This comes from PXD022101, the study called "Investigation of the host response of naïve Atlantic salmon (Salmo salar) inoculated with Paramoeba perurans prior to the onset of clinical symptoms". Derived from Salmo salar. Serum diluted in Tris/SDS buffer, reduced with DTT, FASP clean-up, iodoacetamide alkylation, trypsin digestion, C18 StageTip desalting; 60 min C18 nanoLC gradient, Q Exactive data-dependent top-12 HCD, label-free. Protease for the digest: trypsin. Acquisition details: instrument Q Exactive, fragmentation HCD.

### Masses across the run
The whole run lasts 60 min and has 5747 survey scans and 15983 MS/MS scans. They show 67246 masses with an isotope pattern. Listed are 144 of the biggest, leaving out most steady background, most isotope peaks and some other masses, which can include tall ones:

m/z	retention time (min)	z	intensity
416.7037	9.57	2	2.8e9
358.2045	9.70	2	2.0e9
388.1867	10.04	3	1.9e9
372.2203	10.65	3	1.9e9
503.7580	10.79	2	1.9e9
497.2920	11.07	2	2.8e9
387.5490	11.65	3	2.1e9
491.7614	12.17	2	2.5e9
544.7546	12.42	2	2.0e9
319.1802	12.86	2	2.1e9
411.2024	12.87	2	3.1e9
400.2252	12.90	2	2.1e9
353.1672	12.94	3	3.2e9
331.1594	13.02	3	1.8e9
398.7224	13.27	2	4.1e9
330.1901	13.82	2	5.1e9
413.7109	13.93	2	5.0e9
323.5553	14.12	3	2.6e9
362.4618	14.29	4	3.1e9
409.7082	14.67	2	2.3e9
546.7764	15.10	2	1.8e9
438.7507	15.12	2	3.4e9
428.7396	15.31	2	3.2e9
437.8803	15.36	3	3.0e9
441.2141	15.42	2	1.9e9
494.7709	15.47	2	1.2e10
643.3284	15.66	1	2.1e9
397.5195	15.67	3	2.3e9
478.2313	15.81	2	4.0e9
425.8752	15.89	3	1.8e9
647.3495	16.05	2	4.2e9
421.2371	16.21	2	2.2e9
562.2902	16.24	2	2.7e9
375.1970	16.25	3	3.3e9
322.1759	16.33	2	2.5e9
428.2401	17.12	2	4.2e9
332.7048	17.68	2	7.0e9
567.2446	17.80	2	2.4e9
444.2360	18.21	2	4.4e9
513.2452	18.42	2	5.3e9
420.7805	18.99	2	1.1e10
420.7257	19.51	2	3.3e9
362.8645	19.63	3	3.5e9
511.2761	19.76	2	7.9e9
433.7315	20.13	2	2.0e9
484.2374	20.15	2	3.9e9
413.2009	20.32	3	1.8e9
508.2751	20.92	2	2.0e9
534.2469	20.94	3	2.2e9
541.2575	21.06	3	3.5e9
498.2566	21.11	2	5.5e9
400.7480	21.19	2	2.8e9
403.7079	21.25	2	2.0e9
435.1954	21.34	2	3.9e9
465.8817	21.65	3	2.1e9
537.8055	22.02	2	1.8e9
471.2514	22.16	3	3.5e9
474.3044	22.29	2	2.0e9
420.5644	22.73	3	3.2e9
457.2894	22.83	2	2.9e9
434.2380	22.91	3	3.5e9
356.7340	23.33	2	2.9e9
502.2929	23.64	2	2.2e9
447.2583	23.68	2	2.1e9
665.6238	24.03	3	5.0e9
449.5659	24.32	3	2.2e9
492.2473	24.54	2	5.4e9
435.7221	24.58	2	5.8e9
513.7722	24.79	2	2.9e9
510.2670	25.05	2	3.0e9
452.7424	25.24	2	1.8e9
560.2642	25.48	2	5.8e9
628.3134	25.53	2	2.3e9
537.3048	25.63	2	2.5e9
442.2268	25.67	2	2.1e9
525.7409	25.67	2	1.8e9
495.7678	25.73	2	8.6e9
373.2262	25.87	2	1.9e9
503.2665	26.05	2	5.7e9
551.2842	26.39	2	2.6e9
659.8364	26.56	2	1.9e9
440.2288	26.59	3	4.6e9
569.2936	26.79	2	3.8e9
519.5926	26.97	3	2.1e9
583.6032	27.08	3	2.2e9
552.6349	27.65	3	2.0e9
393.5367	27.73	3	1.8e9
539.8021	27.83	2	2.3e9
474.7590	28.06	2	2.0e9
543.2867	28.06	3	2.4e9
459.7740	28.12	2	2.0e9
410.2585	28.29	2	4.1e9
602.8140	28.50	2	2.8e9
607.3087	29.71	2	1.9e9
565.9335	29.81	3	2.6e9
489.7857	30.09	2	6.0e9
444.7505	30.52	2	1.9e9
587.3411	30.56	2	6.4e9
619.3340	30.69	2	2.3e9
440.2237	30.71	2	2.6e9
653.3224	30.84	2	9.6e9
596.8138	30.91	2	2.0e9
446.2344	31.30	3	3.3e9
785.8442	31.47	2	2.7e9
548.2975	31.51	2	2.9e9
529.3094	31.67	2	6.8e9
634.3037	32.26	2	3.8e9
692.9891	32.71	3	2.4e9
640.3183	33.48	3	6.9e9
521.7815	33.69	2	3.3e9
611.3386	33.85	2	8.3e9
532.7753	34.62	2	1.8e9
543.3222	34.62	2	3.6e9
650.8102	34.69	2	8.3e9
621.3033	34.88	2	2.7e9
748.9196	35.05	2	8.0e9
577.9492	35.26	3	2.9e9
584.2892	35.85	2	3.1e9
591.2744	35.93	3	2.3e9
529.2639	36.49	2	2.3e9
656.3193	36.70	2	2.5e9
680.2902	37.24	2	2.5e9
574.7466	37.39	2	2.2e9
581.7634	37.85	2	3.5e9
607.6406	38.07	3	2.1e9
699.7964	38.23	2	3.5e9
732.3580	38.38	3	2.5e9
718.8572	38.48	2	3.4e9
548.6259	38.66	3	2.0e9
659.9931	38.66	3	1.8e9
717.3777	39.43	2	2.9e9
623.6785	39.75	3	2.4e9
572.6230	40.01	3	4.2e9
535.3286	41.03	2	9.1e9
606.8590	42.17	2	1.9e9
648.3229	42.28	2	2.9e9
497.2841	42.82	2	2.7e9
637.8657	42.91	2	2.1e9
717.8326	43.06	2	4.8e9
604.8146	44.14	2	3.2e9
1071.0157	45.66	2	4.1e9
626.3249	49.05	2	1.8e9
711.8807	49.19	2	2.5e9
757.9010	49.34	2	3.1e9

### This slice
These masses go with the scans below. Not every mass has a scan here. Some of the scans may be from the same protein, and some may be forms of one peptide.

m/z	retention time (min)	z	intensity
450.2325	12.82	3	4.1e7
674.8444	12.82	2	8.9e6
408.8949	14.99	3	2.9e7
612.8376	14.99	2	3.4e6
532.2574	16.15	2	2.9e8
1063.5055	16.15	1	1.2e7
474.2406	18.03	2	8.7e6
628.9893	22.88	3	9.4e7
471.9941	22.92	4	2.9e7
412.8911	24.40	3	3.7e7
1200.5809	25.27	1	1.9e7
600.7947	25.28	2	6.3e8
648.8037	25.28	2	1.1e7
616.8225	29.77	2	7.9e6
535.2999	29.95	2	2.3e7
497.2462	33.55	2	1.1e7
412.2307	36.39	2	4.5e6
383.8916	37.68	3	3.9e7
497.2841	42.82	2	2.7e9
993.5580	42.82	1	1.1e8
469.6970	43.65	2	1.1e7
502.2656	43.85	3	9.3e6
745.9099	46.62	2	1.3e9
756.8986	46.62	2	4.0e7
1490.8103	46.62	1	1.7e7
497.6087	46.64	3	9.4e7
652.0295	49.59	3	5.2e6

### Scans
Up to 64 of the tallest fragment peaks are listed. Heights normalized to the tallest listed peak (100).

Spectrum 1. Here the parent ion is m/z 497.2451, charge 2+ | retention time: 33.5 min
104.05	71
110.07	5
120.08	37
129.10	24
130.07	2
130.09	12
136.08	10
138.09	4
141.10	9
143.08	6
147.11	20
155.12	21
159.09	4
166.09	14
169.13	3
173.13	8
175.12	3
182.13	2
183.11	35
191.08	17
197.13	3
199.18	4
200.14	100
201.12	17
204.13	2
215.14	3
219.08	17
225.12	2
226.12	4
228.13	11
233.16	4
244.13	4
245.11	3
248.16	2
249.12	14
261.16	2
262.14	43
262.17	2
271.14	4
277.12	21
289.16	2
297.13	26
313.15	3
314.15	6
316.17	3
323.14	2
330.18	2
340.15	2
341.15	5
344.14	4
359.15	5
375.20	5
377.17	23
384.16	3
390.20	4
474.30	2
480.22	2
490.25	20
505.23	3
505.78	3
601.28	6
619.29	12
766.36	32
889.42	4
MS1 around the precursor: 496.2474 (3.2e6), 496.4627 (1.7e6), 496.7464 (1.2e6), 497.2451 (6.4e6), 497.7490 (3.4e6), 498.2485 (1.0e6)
Peak labels:
* 200.14 = a2
* 262.14 = y2
* 120.08 = imm F
* 766.36 = y6
* 129.10 = y1-H2O
* 377.17 = y3
* 277.12 = internal FE
* 147.11 = y1
* 490.25 = y4
* 249.12 = internal FE-CO
* 619.29 = y5
* 130.09 = y1-NH3
* 228.13 = b2
* 601.28 = y5-H2O
* 375.20 = b3
* 359.15 = y3-H2O
* 244.13 = y2-H2O
* 344.14 = internal IDD
* 390.20 = internal LFE
* 233.16 = internal LF-CO
* 245.11 = y2-NH3
* 505.23 = internal FEID
* 261.16 = internal LF
Putative IDs:
  NLFEIDDK: high
From: Cadherin-15 (LOC106587258, A0A1S3PTJ3)

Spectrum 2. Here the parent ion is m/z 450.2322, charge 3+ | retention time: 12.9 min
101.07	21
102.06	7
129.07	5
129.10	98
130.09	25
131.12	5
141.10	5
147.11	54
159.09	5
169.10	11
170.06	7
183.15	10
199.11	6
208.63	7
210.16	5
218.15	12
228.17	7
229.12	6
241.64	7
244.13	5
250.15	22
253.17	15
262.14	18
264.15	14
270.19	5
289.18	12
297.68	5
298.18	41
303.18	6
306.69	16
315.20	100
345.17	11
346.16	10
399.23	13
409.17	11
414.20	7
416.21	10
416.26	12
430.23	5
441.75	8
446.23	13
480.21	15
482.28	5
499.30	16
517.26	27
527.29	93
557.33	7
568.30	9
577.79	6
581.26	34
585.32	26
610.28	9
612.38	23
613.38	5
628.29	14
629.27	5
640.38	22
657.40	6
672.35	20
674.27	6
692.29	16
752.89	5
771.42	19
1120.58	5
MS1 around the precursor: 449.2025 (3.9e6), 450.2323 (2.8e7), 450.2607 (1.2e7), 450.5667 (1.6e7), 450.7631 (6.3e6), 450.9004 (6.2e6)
Peak labels:
* 129.10 = y1-H2O
* 527.29 = b4
* 147.11 = y1
* 581.26 = y5
* 517.26 = y5-CH4SO
* 130.09 = y1-NH3
* 612.38 = a5
* 640.38 = b5
* 101.07 = imm Q
* 262.14 = y2
* 499.30 = a4
* 692.29 = y6-NH3
* 480.21 = y4
* 253.17 = b2-NH3
* 264.15 = b4(2+)
* 399.23 = b3
* 345.17 = y3-CH4SO
* 409.17 = y3
* 346.16 = y6-H2O(2+)
* 416.21 = y4-CH4SO
* 102.06 = imm E
* 414.20 = internal REQ
* 270.19 = b2
* 244.13 = y2-H2O
Putative IDs:
  IREQLQTAM[Oxidation]DK: high
From: Apolipoprotein Eb (apoeb, A0A1S3N6Y0)
Further peaks fit a co-eluting peptide: KVELDPAK [z=2] - y2 218.15, b2 228.17, y3 315.20, y4 430.23, b5 585.32, y6 672.35, y7 771.42

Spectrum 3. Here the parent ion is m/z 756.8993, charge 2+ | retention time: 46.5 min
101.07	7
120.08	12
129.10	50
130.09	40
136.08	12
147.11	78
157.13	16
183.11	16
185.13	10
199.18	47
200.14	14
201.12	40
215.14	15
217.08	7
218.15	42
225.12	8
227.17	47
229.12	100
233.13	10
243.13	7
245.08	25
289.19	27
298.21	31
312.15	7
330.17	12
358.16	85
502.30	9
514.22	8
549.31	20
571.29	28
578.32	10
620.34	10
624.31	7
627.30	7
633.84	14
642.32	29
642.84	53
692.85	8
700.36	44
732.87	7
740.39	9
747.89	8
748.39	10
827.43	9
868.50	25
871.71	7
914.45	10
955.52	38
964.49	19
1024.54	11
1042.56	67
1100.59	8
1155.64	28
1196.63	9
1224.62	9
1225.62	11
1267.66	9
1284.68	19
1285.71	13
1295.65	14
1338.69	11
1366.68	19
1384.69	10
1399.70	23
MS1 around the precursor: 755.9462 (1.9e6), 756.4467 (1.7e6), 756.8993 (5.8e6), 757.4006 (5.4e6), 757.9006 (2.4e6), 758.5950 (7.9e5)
Peak labels: no ion series assigned
Putative IDs: not identified

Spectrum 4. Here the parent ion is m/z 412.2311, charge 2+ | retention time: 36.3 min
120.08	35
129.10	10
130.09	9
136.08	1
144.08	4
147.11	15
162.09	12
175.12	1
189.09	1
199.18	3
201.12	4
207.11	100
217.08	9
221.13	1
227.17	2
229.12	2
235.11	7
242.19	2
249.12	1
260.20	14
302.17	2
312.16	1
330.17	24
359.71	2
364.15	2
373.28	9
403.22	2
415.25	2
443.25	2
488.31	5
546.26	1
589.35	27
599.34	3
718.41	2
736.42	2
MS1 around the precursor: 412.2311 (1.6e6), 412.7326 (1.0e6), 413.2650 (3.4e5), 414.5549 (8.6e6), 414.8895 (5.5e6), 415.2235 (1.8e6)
Peak labels:
* 207.11 = a2
* 120.08 = imm F
* 589.35 = y5
* 330.17 = internal TDL
* 147.11 = y1
* 260.20 = y2
* 129.10 = y1-H2O
* 373.28 = y3
* 217.08 = internal TD
* 130.09 = y1-NH3
* 235.11 = b2
* 488.31 = y4
* 201.12 = internal DL-CO
* 199.18 = internal LL-CO
* 242.19 = y2-H2O
* 229.12 = internal DL
* 443.25 = internal TDLL
* 359.71 = y6-H2O(2+)
* 736.42 = y6
* 403.22 = parent-H2O(2+)
* 718.41 = y6-H2O
* 364.15 = internal FTD
* 227.17 = internal LL
* 221.13 = internal FT-CO
* 189.09 = internal TD-CO
* 249.12 = internal FT
* 312.16 = internal TDL-H2O
* 546.26 = b5-H2O
Putative IDs:
  SFTDLLK: high
From: Apolipoprotein Eb (apoeb, A0A1S3N6Y0)

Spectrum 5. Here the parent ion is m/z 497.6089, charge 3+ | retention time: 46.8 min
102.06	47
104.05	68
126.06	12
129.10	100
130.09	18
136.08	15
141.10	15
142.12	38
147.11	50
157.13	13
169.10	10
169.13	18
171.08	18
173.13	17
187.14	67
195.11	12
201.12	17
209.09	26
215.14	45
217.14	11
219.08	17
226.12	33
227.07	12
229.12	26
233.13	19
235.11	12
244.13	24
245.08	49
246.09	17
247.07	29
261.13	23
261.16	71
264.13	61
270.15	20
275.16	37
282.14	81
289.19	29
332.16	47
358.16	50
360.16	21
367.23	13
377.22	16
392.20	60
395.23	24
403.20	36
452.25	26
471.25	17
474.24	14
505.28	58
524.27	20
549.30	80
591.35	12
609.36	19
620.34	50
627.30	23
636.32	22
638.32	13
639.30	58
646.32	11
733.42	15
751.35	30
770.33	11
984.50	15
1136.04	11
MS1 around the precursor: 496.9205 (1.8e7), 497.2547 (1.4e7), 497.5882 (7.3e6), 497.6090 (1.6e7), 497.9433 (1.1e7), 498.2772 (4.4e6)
Peak labels:
* 129.10 = y1-H2O
* 549.30 = y5
* 358.16 = b3
* 147.11 = y1
* 620.34 = y6
* 102.06 = imm E
* 332.16 = internal APY
* 275.16 = y5(2+)
* 403.20 = internal APYA
* 289.19 = y3
* 452.25 = y4
* 229.12 = b2
* 627.30 = b6-H2O
* 130.09 = y1-NH3
* 471.25 = b4
* 201.12 = a2
* 136.08 = imm Y
* 733.42 = y7
Putative IDs:
  IDELSSLIAPYAAK: high
From: Apolipoprotein Eb (apoeb, A0A1S3N6Y0)

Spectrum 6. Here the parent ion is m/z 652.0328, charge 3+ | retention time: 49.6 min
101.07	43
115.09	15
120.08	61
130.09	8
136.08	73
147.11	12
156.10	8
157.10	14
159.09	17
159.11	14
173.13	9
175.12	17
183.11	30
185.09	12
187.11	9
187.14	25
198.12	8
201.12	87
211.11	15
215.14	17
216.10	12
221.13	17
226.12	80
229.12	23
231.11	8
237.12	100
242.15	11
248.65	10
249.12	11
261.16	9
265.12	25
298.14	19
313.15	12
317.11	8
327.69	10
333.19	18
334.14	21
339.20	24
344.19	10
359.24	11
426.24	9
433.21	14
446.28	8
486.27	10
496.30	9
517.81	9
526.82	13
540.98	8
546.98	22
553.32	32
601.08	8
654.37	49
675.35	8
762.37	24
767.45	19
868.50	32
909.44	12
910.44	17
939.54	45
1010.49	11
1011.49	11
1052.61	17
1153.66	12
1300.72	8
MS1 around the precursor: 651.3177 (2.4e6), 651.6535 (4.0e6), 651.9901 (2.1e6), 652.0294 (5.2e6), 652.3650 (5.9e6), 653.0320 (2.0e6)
Peak labels:
* 201.12 = a2
* 120.08 = imm F
* 654.37 = y6
* 939.54 = y9
* 101.07 = imm Q
* 868.50 = y8
* 553.32 = y5
* 339.20 = internal PQL
* 229.12 = b2
* 546.98 = y15(3+)
* 298.14 = b3-H2O
* 767.45 = y7
* 1052.61 = y10
* 175.12 = y1
* 211.11 = b2-H2O
* 526.82 = y10(2+)
* 1153.66 = y11
* 313.15 = internal SPQ
* 359.24 = y3
* 327.69 = y6(2+)
* 486.27 = internal PQLF
* 248.65 = y4(2+)
* 426.24 = y8-NH3(2+)
* 517.81 = y10-H2O(2+)
* 496.30 = y4
* 1300.72 = b12
Putative IDs:
  EVSPQLFTIATLTGHAIR: high
From: Aminopeptidase W07G4.4 (LOC106580446, A0A1S3NP26)

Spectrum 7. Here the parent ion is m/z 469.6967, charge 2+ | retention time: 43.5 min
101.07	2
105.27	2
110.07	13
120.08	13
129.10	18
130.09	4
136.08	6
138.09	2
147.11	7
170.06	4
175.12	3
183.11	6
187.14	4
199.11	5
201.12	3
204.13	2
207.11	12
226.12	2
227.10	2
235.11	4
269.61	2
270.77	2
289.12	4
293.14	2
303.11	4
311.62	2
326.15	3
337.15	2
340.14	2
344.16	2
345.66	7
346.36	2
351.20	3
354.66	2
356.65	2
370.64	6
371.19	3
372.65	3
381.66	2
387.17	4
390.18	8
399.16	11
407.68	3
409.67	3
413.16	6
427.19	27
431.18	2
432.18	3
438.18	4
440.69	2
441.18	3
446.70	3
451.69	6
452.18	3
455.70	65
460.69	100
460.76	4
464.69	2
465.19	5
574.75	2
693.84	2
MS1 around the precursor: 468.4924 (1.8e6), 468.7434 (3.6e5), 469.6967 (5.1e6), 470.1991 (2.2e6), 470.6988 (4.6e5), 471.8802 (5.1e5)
Peak labels: no ion series assigned
Putative IDs: unassigned

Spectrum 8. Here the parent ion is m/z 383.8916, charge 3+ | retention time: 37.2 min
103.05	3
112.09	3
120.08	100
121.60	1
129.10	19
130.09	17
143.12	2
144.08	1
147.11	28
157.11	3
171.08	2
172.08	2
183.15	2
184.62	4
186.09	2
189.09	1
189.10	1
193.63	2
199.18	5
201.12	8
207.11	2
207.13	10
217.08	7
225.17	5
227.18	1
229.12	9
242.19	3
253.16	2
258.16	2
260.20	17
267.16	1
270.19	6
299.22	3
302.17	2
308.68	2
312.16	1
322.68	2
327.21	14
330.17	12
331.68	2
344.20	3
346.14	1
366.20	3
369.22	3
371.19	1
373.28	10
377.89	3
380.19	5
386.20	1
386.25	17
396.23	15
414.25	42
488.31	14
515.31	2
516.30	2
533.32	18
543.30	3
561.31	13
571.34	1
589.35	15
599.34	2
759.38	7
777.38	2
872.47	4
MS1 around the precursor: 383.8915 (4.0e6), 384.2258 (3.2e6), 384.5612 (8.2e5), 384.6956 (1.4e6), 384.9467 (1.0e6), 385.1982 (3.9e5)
Against scan 4, this peptide measures about 326.21 Da heavier. Shared peaks include scan 4's y1, y2, y3, y4 and y5. Moved by the same mass: that scan's b2 to 561.31 (b5 here).
Peak labels:
* 120.08 = imm F
* 414.25 = b4
* 147.11 = y1
* 129.10 = y1-H2O
* 533.32 = a5
* 386.25 = a4
* 260.20 = y2
* 130.09 = y1-NH3
* 396.23 = b4-H2O
* 589.35 = y5
* 488.31 = y4
* 327.21 = b3
* 561.31 = b5
* 330.17 = internal TDL
* 373.28 = y3
* 229.12 = internal DL
* 201.12 = internal DL-CO
* 217.08 = internal TD
* 759.38 = b7-H2O
* 270.19 = b2
* 380.19 = b7-H2O(2+)
* 199.18 = internal LL-CO
* 872.47 = b8-H2O
* 242.19 = y2-H2O
* 112.09 = imm R-NH3
* 377.89 = parent-H2O(3+)
* 299.22 = a3
* 543.30 = b5-H2O
* 777.38 = b7
* 322.68 = b6-H2O(2+)
* 253.16 = b2-NH3
* 331.68 = b6(2+)
* 227.18 = internal LL
* 571.34 = y5-H2O
* 312.16 = internal TDL-H2O
* 189.09 = internal TD-CO
Putative IDs:
  RLGSFTDLLK: high
From: Apolipoprotein Eb (apoeb, A0A1S3N6Y0)

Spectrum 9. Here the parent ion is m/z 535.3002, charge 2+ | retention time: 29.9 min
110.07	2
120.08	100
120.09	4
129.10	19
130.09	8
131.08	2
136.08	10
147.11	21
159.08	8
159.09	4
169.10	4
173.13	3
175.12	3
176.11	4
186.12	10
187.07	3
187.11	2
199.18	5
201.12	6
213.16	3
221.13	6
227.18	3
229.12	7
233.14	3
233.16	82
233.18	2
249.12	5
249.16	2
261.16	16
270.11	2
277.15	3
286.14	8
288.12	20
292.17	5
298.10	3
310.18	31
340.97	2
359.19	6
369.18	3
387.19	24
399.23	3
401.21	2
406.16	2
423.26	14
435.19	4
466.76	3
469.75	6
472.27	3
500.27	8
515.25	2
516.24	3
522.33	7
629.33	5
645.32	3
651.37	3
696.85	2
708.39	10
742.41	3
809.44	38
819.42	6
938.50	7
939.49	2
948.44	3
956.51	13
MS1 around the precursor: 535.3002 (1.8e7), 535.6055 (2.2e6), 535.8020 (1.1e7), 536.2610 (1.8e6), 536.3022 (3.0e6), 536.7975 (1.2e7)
Peak labels:
* 120.08 = imm F
* 233.16 = a2
* 809.44 = y7
* 310.18 = y2
* 387.19 = internal TGEV
* 147.11 = y1
* 288.12 = internal TGE
* 129.10 = y1-H2O
* 261.16 = b2
* 423.26 = y3
* 956.51 = y8
* 708.39 = y6
* 136.08 = imm Y
* 130.09 = y1-NH3
* 159.08 = internal TG
* 286.14 = internal GEV
* 229.12 = internal EV
* 522.33 = y4
* 938.50 = y8-H2O
* 469.75 = y8-H2O(2+)
* 221.13 = internal FT-CO
* 201.12 = internal EV-CO
* 629.33 = b6-H2O
* 292.17 = y2-H2O
* 249.12 = internal FT
* 435.19 = internal FTGE
* 651.37 = y5
* 213.16 = internal VI
* 742.41 = b7-H2O
* 187.07 = internal GE
* 277.15 = internal IY
* 249.16 = internal IY-CO
* 131.08 = internal TG-CO
* 939.49 = y8-NH3
* 270.11 = internal TGE-H2O
Putative IDs:
  IFTGEVIYK: high
From: Cadherin-15 (LOC106587258, A0A1S3PTJ3)

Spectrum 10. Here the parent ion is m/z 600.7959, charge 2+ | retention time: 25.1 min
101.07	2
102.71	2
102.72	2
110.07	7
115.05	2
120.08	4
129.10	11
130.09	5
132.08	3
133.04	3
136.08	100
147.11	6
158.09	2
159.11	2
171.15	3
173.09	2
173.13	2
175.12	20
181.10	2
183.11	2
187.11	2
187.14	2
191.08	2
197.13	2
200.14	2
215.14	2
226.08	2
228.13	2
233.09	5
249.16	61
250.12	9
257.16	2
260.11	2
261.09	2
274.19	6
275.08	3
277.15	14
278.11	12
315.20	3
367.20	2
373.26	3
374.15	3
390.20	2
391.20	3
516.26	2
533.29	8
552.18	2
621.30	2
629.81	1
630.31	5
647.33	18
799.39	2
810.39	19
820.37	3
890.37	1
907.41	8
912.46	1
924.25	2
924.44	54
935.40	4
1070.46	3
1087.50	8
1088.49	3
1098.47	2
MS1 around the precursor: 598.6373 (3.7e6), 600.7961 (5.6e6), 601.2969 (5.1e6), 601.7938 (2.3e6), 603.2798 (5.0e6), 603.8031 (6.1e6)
Peak labels:
* 136.08 = imm Y
* 249.16 = a2
* 924.44 = y7
* 175.12 = y1
* 810.39 = y6
* 647.33 = y5
* 277.15 = b2
* 278.11 = internal YN
* 250.12 = internal YN-CO
* 1087.50 = y8
* 907.41 = y7-NH3
* 533.29 = y4
* 274.19 = y2
* 630.31 = y5-NH3
* 391.20 = b3
* 373.26 = y3
* 374.15 = internal NC[Carbamidomethyl]V
* 275.08 = internal NC[Carbamidomethyl]
* 133.04 = imm C(cam)
* 158.09 = y1-NH3
* 260.11 = internal C[Carbamidomethyl]V
* 552.18 = internal NYNC[Carbamidomethyl]
* 257.16 = y2-NH3
* 516.26 = y4-NH3
Putative IDs:
  LYNYNC[Carbamidomethyl]VVR: fairly high
From: Fetuin B (fetub, A0A1S3KK24)

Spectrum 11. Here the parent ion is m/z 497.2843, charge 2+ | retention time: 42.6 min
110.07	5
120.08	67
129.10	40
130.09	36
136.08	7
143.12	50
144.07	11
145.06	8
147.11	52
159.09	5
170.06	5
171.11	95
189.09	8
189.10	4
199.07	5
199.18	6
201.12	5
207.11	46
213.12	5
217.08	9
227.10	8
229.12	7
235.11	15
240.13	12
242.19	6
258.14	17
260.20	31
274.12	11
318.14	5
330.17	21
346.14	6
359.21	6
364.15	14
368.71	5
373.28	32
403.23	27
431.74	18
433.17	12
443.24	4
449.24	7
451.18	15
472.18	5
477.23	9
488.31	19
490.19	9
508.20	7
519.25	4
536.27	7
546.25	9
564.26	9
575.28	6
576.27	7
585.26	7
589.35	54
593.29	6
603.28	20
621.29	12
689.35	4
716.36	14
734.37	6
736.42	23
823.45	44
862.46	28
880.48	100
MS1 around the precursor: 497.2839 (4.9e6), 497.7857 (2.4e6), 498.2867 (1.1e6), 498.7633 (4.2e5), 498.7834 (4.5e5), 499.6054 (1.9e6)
Against scan 8, the neutral mass is about 156.10 Da lighter. The peaks in common include scan 8's y1, y2, y3, y4 and y5. Shifted by that mass: that scan's b3 to 171.11 (b2 here), b4 to 258.14 (b3 here), b7 to 621.29 (b6 here).
Peak labels:
* 880.48 = y8
* 171.11 = b2
* 120.08 = imm F
* 589.35 = y5
* 147.11 = y1
* 143.12 = a2
* 207.11 = internal SF-CO
* 823.45 = y7
* 129.10 = y1-H2O
* 130.09 = y1-NH3
* 373.28 = y3
* 260.20 = y2
* 862.46 = y8-H2O
* 403.23 = y7-H2O(2+)
* 736.42 = y6
* 330.17 = internal TDL
* 603.28 = b6-H2O
* 488.31 = y4
* 431.74 = y8-H2O(2+)
* 258.14 = b3
* 451.18 = internal SFTD
* 235.11 = internal SF
* 364.15 = internal FTD
* 716.36 = b7-H2O
* 621.29 = b6
* 240.13 = b3-H2O
* 217.08 = internal TD
* 477.23 = internal FTDL
* 189.09 = internal TD-CO
* 145.06 = internal GS
* 229.12 = internal DL
* 242.19 = y2-H2O
* 734.37 = b7
* 346.14 = internal FTD-H2O
* 199.07 = internal TD-H2O
* 201.12 = internal DL-CO
* 368.71 = y6(2+)
Putative IDs:
  LGSFTDLLK: high
From: Apolipoprotein Eb (apoeb, A0A1S3N6Y0)

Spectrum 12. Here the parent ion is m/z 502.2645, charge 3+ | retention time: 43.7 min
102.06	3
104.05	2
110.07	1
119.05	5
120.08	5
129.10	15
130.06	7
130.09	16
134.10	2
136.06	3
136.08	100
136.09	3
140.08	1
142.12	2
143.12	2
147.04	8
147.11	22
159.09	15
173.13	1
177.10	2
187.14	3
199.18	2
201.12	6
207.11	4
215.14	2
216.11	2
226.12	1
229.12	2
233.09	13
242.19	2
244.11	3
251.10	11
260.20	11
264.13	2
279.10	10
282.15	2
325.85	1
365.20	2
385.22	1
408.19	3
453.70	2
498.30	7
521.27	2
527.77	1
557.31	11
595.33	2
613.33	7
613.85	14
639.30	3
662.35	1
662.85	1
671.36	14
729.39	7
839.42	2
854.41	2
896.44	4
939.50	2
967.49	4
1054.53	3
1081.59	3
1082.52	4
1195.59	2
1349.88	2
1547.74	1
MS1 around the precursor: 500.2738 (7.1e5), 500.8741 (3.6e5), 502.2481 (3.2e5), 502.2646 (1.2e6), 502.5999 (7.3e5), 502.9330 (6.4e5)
Peak labels:
* 136.08 = imm Y
* 147.11 = y1
* 130.09 = y1-NH3
* 159.09 = imm W
* 129.10 = y1-H2O
* 671.36 = y11(2+)
* 613.85 = y10(2+)
* 557.31 = y9(2+)
* 260.20 = y2
* 251.10 = a2
* 279.10 = b2
* 729.39 = y6
* 498.30 = internal DILR
* 201.12 = internal DI-CO
* 102.06 = imm E
* 244.11 = internal GW
* 216.11 = internal GW-CO
* 242.19 = y2-H2O
* 229.12 = internal DI
* 365.20 = y6(2+)
* 662.35 = y11-H2O(2+)
* 662.85 = y11-NH3(2+)
* 385.22 = internal LRD
Putative IDs:
  YDILRDPEGWLK: high
From: Cadherin-15 (LOC106587258, A0A1S3PTJ3)

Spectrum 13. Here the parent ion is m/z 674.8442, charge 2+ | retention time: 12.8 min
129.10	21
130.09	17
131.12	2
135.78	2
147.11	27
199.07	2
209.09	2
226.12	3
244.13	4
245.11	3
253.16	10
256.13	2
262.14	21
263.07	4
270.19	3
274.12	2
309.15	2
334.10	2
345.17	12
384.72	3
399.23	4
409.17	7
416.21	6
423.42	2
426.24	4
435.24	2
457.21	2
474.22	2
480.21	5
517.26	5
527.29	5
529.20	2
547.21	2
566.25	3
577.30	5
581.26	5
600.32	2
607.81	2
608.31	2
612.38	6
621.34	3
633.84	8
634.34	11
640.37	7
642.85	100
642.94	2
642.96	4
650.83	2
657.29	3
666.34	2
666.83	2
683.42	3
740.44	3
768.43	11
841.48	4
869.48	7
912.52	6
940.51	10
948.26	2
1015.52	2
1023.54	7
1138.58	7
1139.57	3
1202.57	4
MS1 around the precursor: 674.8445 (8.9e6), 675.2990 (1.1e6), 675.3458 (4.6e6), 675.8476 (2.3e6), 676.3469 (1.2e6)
The same neutral mass as scan 2, in a different charge state and at about the same time. The peaks in common include that scan's b3, b4, b5, y1, y2, y3, y4 and y5.
Peak labels:
* 642.85 = parent-CH4SO(2+)
* 147.11 = y1
* 262.14 = y2
* 129.10 = y1-H2O
* 130.09 = y1-NH3
* 345.17 = y3-CH4SO
* 768.43 = b6
* 940.51 = b8
* 253.16 = b2-NH3
* 1138.58 = b10-CH4SO
* 869.48 = b7
* 409.17 = y3
* 640.37 = b5
* 912.52 = a8
* 416.21 = y4-CH4SO
* 612.38 = a5
* 517.26 = y5-CH4SO
* 581.26 = y5
* 480.21 = y4
* 527.29 = b4
* 1202.57 = b10
* 244.13 = y2-H2O
* 399.23 = b3
* 841.48 = a7
* 426.24 = b7-H2O(2+)
* 740.44 = a6
* 270.19 = b2
* 384.72 = b6(2+)
* 245.11 = y2-NH3
* 435.24 = b7(2+)
* 334.10 = internal AM[Oxidation]D
* 666.34 = parent-NH3(2+)
Putative IDs:
  IREQLQTAM[Oxidation]DK: high
From: Apolipoprotein Eb (apoeb, A0A1S3N6Y0)

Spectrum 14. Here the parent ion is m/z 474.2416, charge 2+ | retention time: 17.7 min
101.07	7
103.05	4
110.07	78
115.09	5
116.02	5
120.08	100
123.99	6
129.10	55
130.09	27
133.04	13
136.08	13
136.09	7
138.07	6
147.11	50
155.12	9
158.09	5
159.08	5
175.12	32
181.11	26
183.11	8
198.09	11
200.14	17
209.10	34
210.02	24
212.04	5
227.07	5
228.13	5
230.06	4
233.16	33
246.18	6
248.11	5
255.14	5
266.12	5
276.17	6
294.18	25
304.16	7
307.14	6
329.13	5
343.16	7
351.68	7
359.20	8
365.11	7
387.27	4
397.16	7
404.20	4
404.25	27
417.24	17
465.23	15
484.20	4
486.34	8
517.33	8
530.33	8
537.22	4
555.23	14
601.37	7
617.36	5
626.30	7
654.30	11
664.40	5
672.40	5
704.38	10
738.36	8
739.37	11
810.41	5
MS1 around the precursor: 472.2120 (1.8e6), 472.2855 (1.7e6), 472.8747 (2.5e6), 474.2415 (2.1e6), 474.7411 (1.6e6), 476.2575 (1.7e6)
Peak labels:
* 120.08 = imm F
* 110.07 = imm H
* 129.10 = y1-H2O
* 147.11 = y1
* 209.10 = b2
* 130.09 = y1-NH3
* 181.11 = a2
* 294.18 = y2
* 465.23 = parent-H2O(2+)
* 555.23 = b6
* 654.30 = b7
* 739.37 = y7
* 626.30 = a7
* 397.16 = b4
* 276.17 = y2-H2O
* 248.11 = b3-H2O
* 159.08 = internal SA
* 266.12 = b3
* 810.41 = y8
* 484.20 = b5
* 537.22 = b6-H2O
Putative IDs:
  HAGMSAVFK: high
From: Coagulation factor VIII (LOC106604360, A0ABM3ES80)

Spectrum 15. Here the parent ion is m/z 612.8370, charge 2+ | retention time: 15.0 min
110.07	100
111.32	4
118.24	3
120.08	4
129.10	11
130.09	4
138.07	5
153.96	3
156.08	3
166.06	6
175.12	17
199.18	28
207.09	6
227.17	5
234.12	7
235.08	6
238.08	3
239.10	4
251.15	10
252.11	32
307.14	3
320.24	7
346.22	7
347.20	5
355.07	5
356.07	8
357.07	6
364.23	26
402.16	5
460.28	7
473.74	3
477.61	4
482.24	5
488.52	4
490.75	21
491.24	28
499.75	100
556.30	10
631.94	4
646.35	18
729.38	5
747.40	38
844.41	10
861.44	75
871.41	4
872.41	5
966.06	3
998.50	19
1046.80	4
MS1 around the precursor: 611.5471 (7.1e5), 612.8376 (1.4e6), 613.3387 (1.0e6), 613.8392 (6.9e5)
Peak labels:
* 499.75 = y9(2+)
* 110.07 = imm H
* 861.44 = y8
* 747.40 = y7
* 252.11 = internal HN
* 491.24 = y9-NH3(2+)
* 199.18 = a2
* 364.23 = b3
* 490.75 = y9-H2O(2+)
* 998.50 = y9
* 646.35 = y6
* 175.12 = y1
* 251.15 = internal IH
* 844.41 = y8-NH3
* 556.30 = y10(2+)
* 346.22 = b3-H2O
* 460.28 = y4
* 729.38 = y7-H2O
* 402.16 = internal NTGE
* 347.20 = y3
* 227.17 = b2
Putative IDs:
  IIHNTGEITAR: high
From: Cadherin-15 (LOC106587258, A0A1S3PTJ3)

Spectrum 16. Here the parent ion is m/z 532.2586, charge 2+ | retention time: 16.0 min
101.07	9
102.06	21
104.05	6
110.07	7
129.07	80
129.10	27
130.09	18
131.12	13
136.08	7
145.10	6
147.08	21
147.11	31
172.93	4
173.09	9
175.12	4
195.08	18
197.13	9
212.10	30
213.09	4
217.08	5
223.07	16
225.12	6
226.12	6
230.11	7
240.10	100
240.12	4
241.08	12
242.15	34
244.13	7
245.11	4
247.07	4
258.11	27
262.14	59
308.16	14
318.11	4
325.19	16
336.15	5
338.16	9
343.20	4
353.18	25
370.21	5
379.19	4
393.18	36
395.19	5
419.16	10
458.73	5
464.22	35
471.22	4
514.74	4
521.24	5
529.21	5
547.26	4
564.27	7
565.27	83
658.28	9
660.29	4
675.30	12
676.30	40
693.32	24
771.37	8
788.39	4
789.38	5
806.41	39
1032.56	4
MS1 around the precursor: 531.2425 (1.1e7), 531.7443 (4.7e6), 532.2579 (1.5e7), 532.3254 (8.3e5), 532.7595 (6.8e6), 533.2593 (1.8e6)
Peak labels:
* 240.10 = b2-H2O
* 565.27 = y5
* 262.14 = y2
* 676.30 = y6-NH3
* 806.41 = y7
* 393.18 = y3
* 464.22 = y4
* 242.15 = internal QL
* 147.11 = y1
* 129.10 = y1-H2O
* 258.11 = b2
* 353.18 = b3-H2O
* 693.32 = y6
* 102.06 = a1
* 130.09 = y1-NH3
* 241.08 = b2-NH3
* 419.16 = internal TAMD
* 173.09 = internal TA
* 101.07 = imm Q
* 338.16 = y6-H2O(2+)
* 244.13 = y2-H2O
* 230.11 = a2
* 145.10 = internal TA-CO
* 104.05 = imm M
* 395.19 = y7-NH3(2+)
* 458.73 = y8-H2O(2+)
* 370.21 = internal QLQ
* 789.38 = y7-NH3
* 788.39 = y7-H2O
* 318.11 = internal AMD
* 343.20 = a3
* 247.07 = internal MD
* 547.26 = y5-H2O
* 245.11 = y2-NH3
Putative IDs:
  EQLQTAMDK: high
From: Apolipoprotein Eb (apoeb, A0A1S3N6Y0)

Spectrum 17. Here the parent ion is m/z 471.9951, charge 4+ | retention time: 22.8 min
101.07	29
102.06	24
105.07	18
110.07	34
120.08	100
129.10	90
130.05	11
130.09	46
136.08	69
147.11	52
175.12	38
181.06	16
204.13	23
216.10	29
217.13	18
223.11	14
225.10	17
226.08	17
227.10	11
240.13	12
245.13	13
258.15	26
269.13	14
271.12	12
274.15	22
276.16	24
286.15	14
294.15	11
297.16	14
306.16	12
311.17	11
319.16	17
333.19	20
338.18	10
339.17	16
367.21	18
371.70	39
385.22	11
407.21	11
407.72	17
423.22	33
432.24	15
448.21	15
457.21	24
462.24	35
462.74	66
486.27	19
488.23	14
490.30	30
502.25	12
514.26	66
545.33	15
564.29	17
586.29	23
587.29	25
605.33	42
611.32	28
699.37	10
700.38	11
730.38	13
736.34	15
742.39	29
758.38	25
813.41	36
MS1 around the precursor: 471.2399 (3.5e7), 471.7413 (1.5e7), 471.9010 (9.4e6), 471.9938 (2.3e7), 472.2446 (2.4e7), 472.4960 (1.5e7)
Peak labels:
* 120.08 = imm F
* 514.26 = b4
* 462.74 = y8-NH3(2+)
* 605.33 = y5
* 371.70 = y6(2+)
* 175.12 = y1
* 813.41 = y7
* 462.24 = y8-H2O(2+)
* 110.07 = imm H
* 490.30 = y4
* 742.39 = y6
* 101.07 = imm Q
* 216.10 = internal SQ
* 611.32 = b5
* 758.38 = b6
* 102.06 = a1
* 486.27 = a4
* 217.13 = internal PF-CO
* 367.21 = b3-H2O
* 564.29 = y10(2+)
* 297.16 = b5-H2O(2+)
* 269.13 = b2-NH3
* 286.15 = b2
* 730.38 = a6
* 245.13 = internal PF
* 306.16 = b5(2+)
* 385.22 = b3
* 227.10 = internal EP
* 407.21 = y7(2+)
Putative IDs:
  ERVEPFVSQAHDTTIR: high
From: Apolipoprotein Eb (apoeb, A0A1S3N6Y0)

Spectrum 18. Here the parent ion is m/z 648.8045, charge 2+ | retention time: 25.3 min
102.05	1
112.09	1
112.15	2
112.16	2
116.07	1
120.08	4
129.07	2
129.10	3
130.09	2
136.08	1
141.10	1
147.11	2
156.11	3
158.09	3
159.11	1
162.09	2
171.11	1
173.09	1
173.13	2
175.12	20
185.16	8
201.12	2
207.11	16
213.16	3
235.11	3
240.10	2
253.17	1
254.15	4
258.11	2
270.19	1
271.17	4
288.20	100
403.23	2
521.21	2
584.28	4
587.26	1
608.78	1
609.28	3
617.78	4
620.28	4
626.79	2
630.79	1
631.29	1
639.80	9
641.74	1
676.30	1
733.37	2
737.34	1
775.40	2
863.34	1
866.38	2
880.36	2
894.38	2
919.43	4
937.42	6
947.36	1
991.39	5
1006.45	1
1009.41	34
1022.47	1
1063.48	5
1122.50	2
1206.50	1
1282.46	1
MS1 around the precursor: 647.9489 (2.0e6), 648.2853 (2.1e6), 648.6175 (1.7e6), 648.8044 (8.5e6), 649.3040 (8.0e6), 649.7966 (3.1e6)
Peak labels:
* 288.20 = y2
* 1009.41 = b9
* 175.12 = y1
* 639.80 = parent-H2O(2+)
* 991.39 = b9-H2O
* 584.28 = y10(2+)
* 271.17 = y2-NH3
* 158.09 = y1-NH3
* 894.38 = b8
* 403.23 = y3
* 240.10 = b2-H2O
* 866.38 = a8
* 258.11 = b2
* 775.40 = y7
* 102.05 = a1
* 676.30 = b6-H2O
* 112.09 = imm R-NH3
* 173.09 = internal AT
* 270.19 = y2-H2O
* 1022.47 = y9-NH3
Putative IDs:
  EQLEATAEDLR, carrying a sodium ion in place of a proton (+21.982 Da) at an undetermined site: fairly high
From: Apolipoprotein Eb (apoeb, A0A1S3N6Y0)

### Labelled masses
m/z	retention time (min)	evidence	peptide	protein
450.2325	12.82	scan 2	IREQLQTAM[Oxidation]DK	apoeb
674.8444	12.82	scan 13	IREQLQTAM[Oxidation]DK	apoeb
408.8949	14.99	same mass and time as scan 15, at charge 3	IIHNTGEITAR	Cadherin-15 (A0A1S3PTJ3)
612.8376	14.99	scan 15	IIHNTGEITAR	Cadherin-15 (A0A1S3PTJ3)
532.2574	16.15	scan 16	EQLQTAMDK	apoeb
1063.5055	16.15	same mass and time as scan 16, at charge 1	EQLQTAMDK	apoeb
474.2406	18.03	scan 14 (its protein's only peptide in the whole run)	HAGMSAVFK	Coagulation factor VIII (A0ABM3ES80) (rests on one peptide)
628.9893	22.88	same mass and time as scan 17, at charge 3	ERVEPFVSQAHDTTIR	apoeb
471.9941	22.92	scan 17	ERVEPFVSQAHDTTIR	apoeb
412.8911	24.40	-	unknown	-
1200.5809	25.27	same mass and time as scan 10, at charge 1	LYNYNC[Carbamidomethyl]VVR	fetub
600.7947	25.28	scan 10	LYNYNC[Carbamidomethyl]VVR	fetub
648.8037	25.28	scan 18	EQLEATAEDLR and a sodium ion in place of a proton (+21.982 Da), position not fixed by the fragments	apoeb
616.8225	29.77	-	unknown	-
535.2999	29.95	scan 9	IFTGEVIYK	Cadherin-15 (A0A1S3PTJ3)
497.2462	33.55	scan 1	NLFEIDDK	Cadherin-15 (A0A1S3PTJ3)
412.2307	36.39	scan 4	SFTDLLK	apoeb
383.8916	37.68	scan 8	RLGSFTDLLK	apoeb
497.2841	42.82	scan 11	LGSFTDLLK	apoeb
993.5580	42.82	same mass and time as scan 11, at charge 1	LGSFTDLLK	apoeb
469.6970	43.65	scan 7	unknown	-
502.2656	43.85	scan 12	YDILRDPEGWLK	Cadherin-15 (A0A1S3PTJ3)
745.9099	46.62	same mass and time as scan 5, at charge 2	IDELSSLIAPYAAK	apoeb
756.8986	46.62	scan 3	unknown	-
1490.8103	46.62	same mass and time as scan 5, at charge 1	IDELSSLIAPYAAK	apoeb
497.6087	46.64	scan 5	IDELSSLIAPYAAK	apoeb
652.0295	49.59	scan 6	EVSPQLFTIATLTGHAIR	Aminopeptidase W07G4.4 (A0A1S3NP26)

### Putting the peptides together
- Scans 1, 9, 12 and 15: 4 peptides of Cadherin-15 (LOC106587258, A0A1S3PTJ3). These scans cover residues 84-92, 104-111 and 427-449 of its 811 residues.
- Scans 2, 4, 5, 8, 11, 13, 16, 17 and 18: 8 peptides of Apolipoprotein Eb (apoeb, A0A1S3N6Y0). These scans cover residues 184-209, 228-238 and 245-269 of its 275 residues.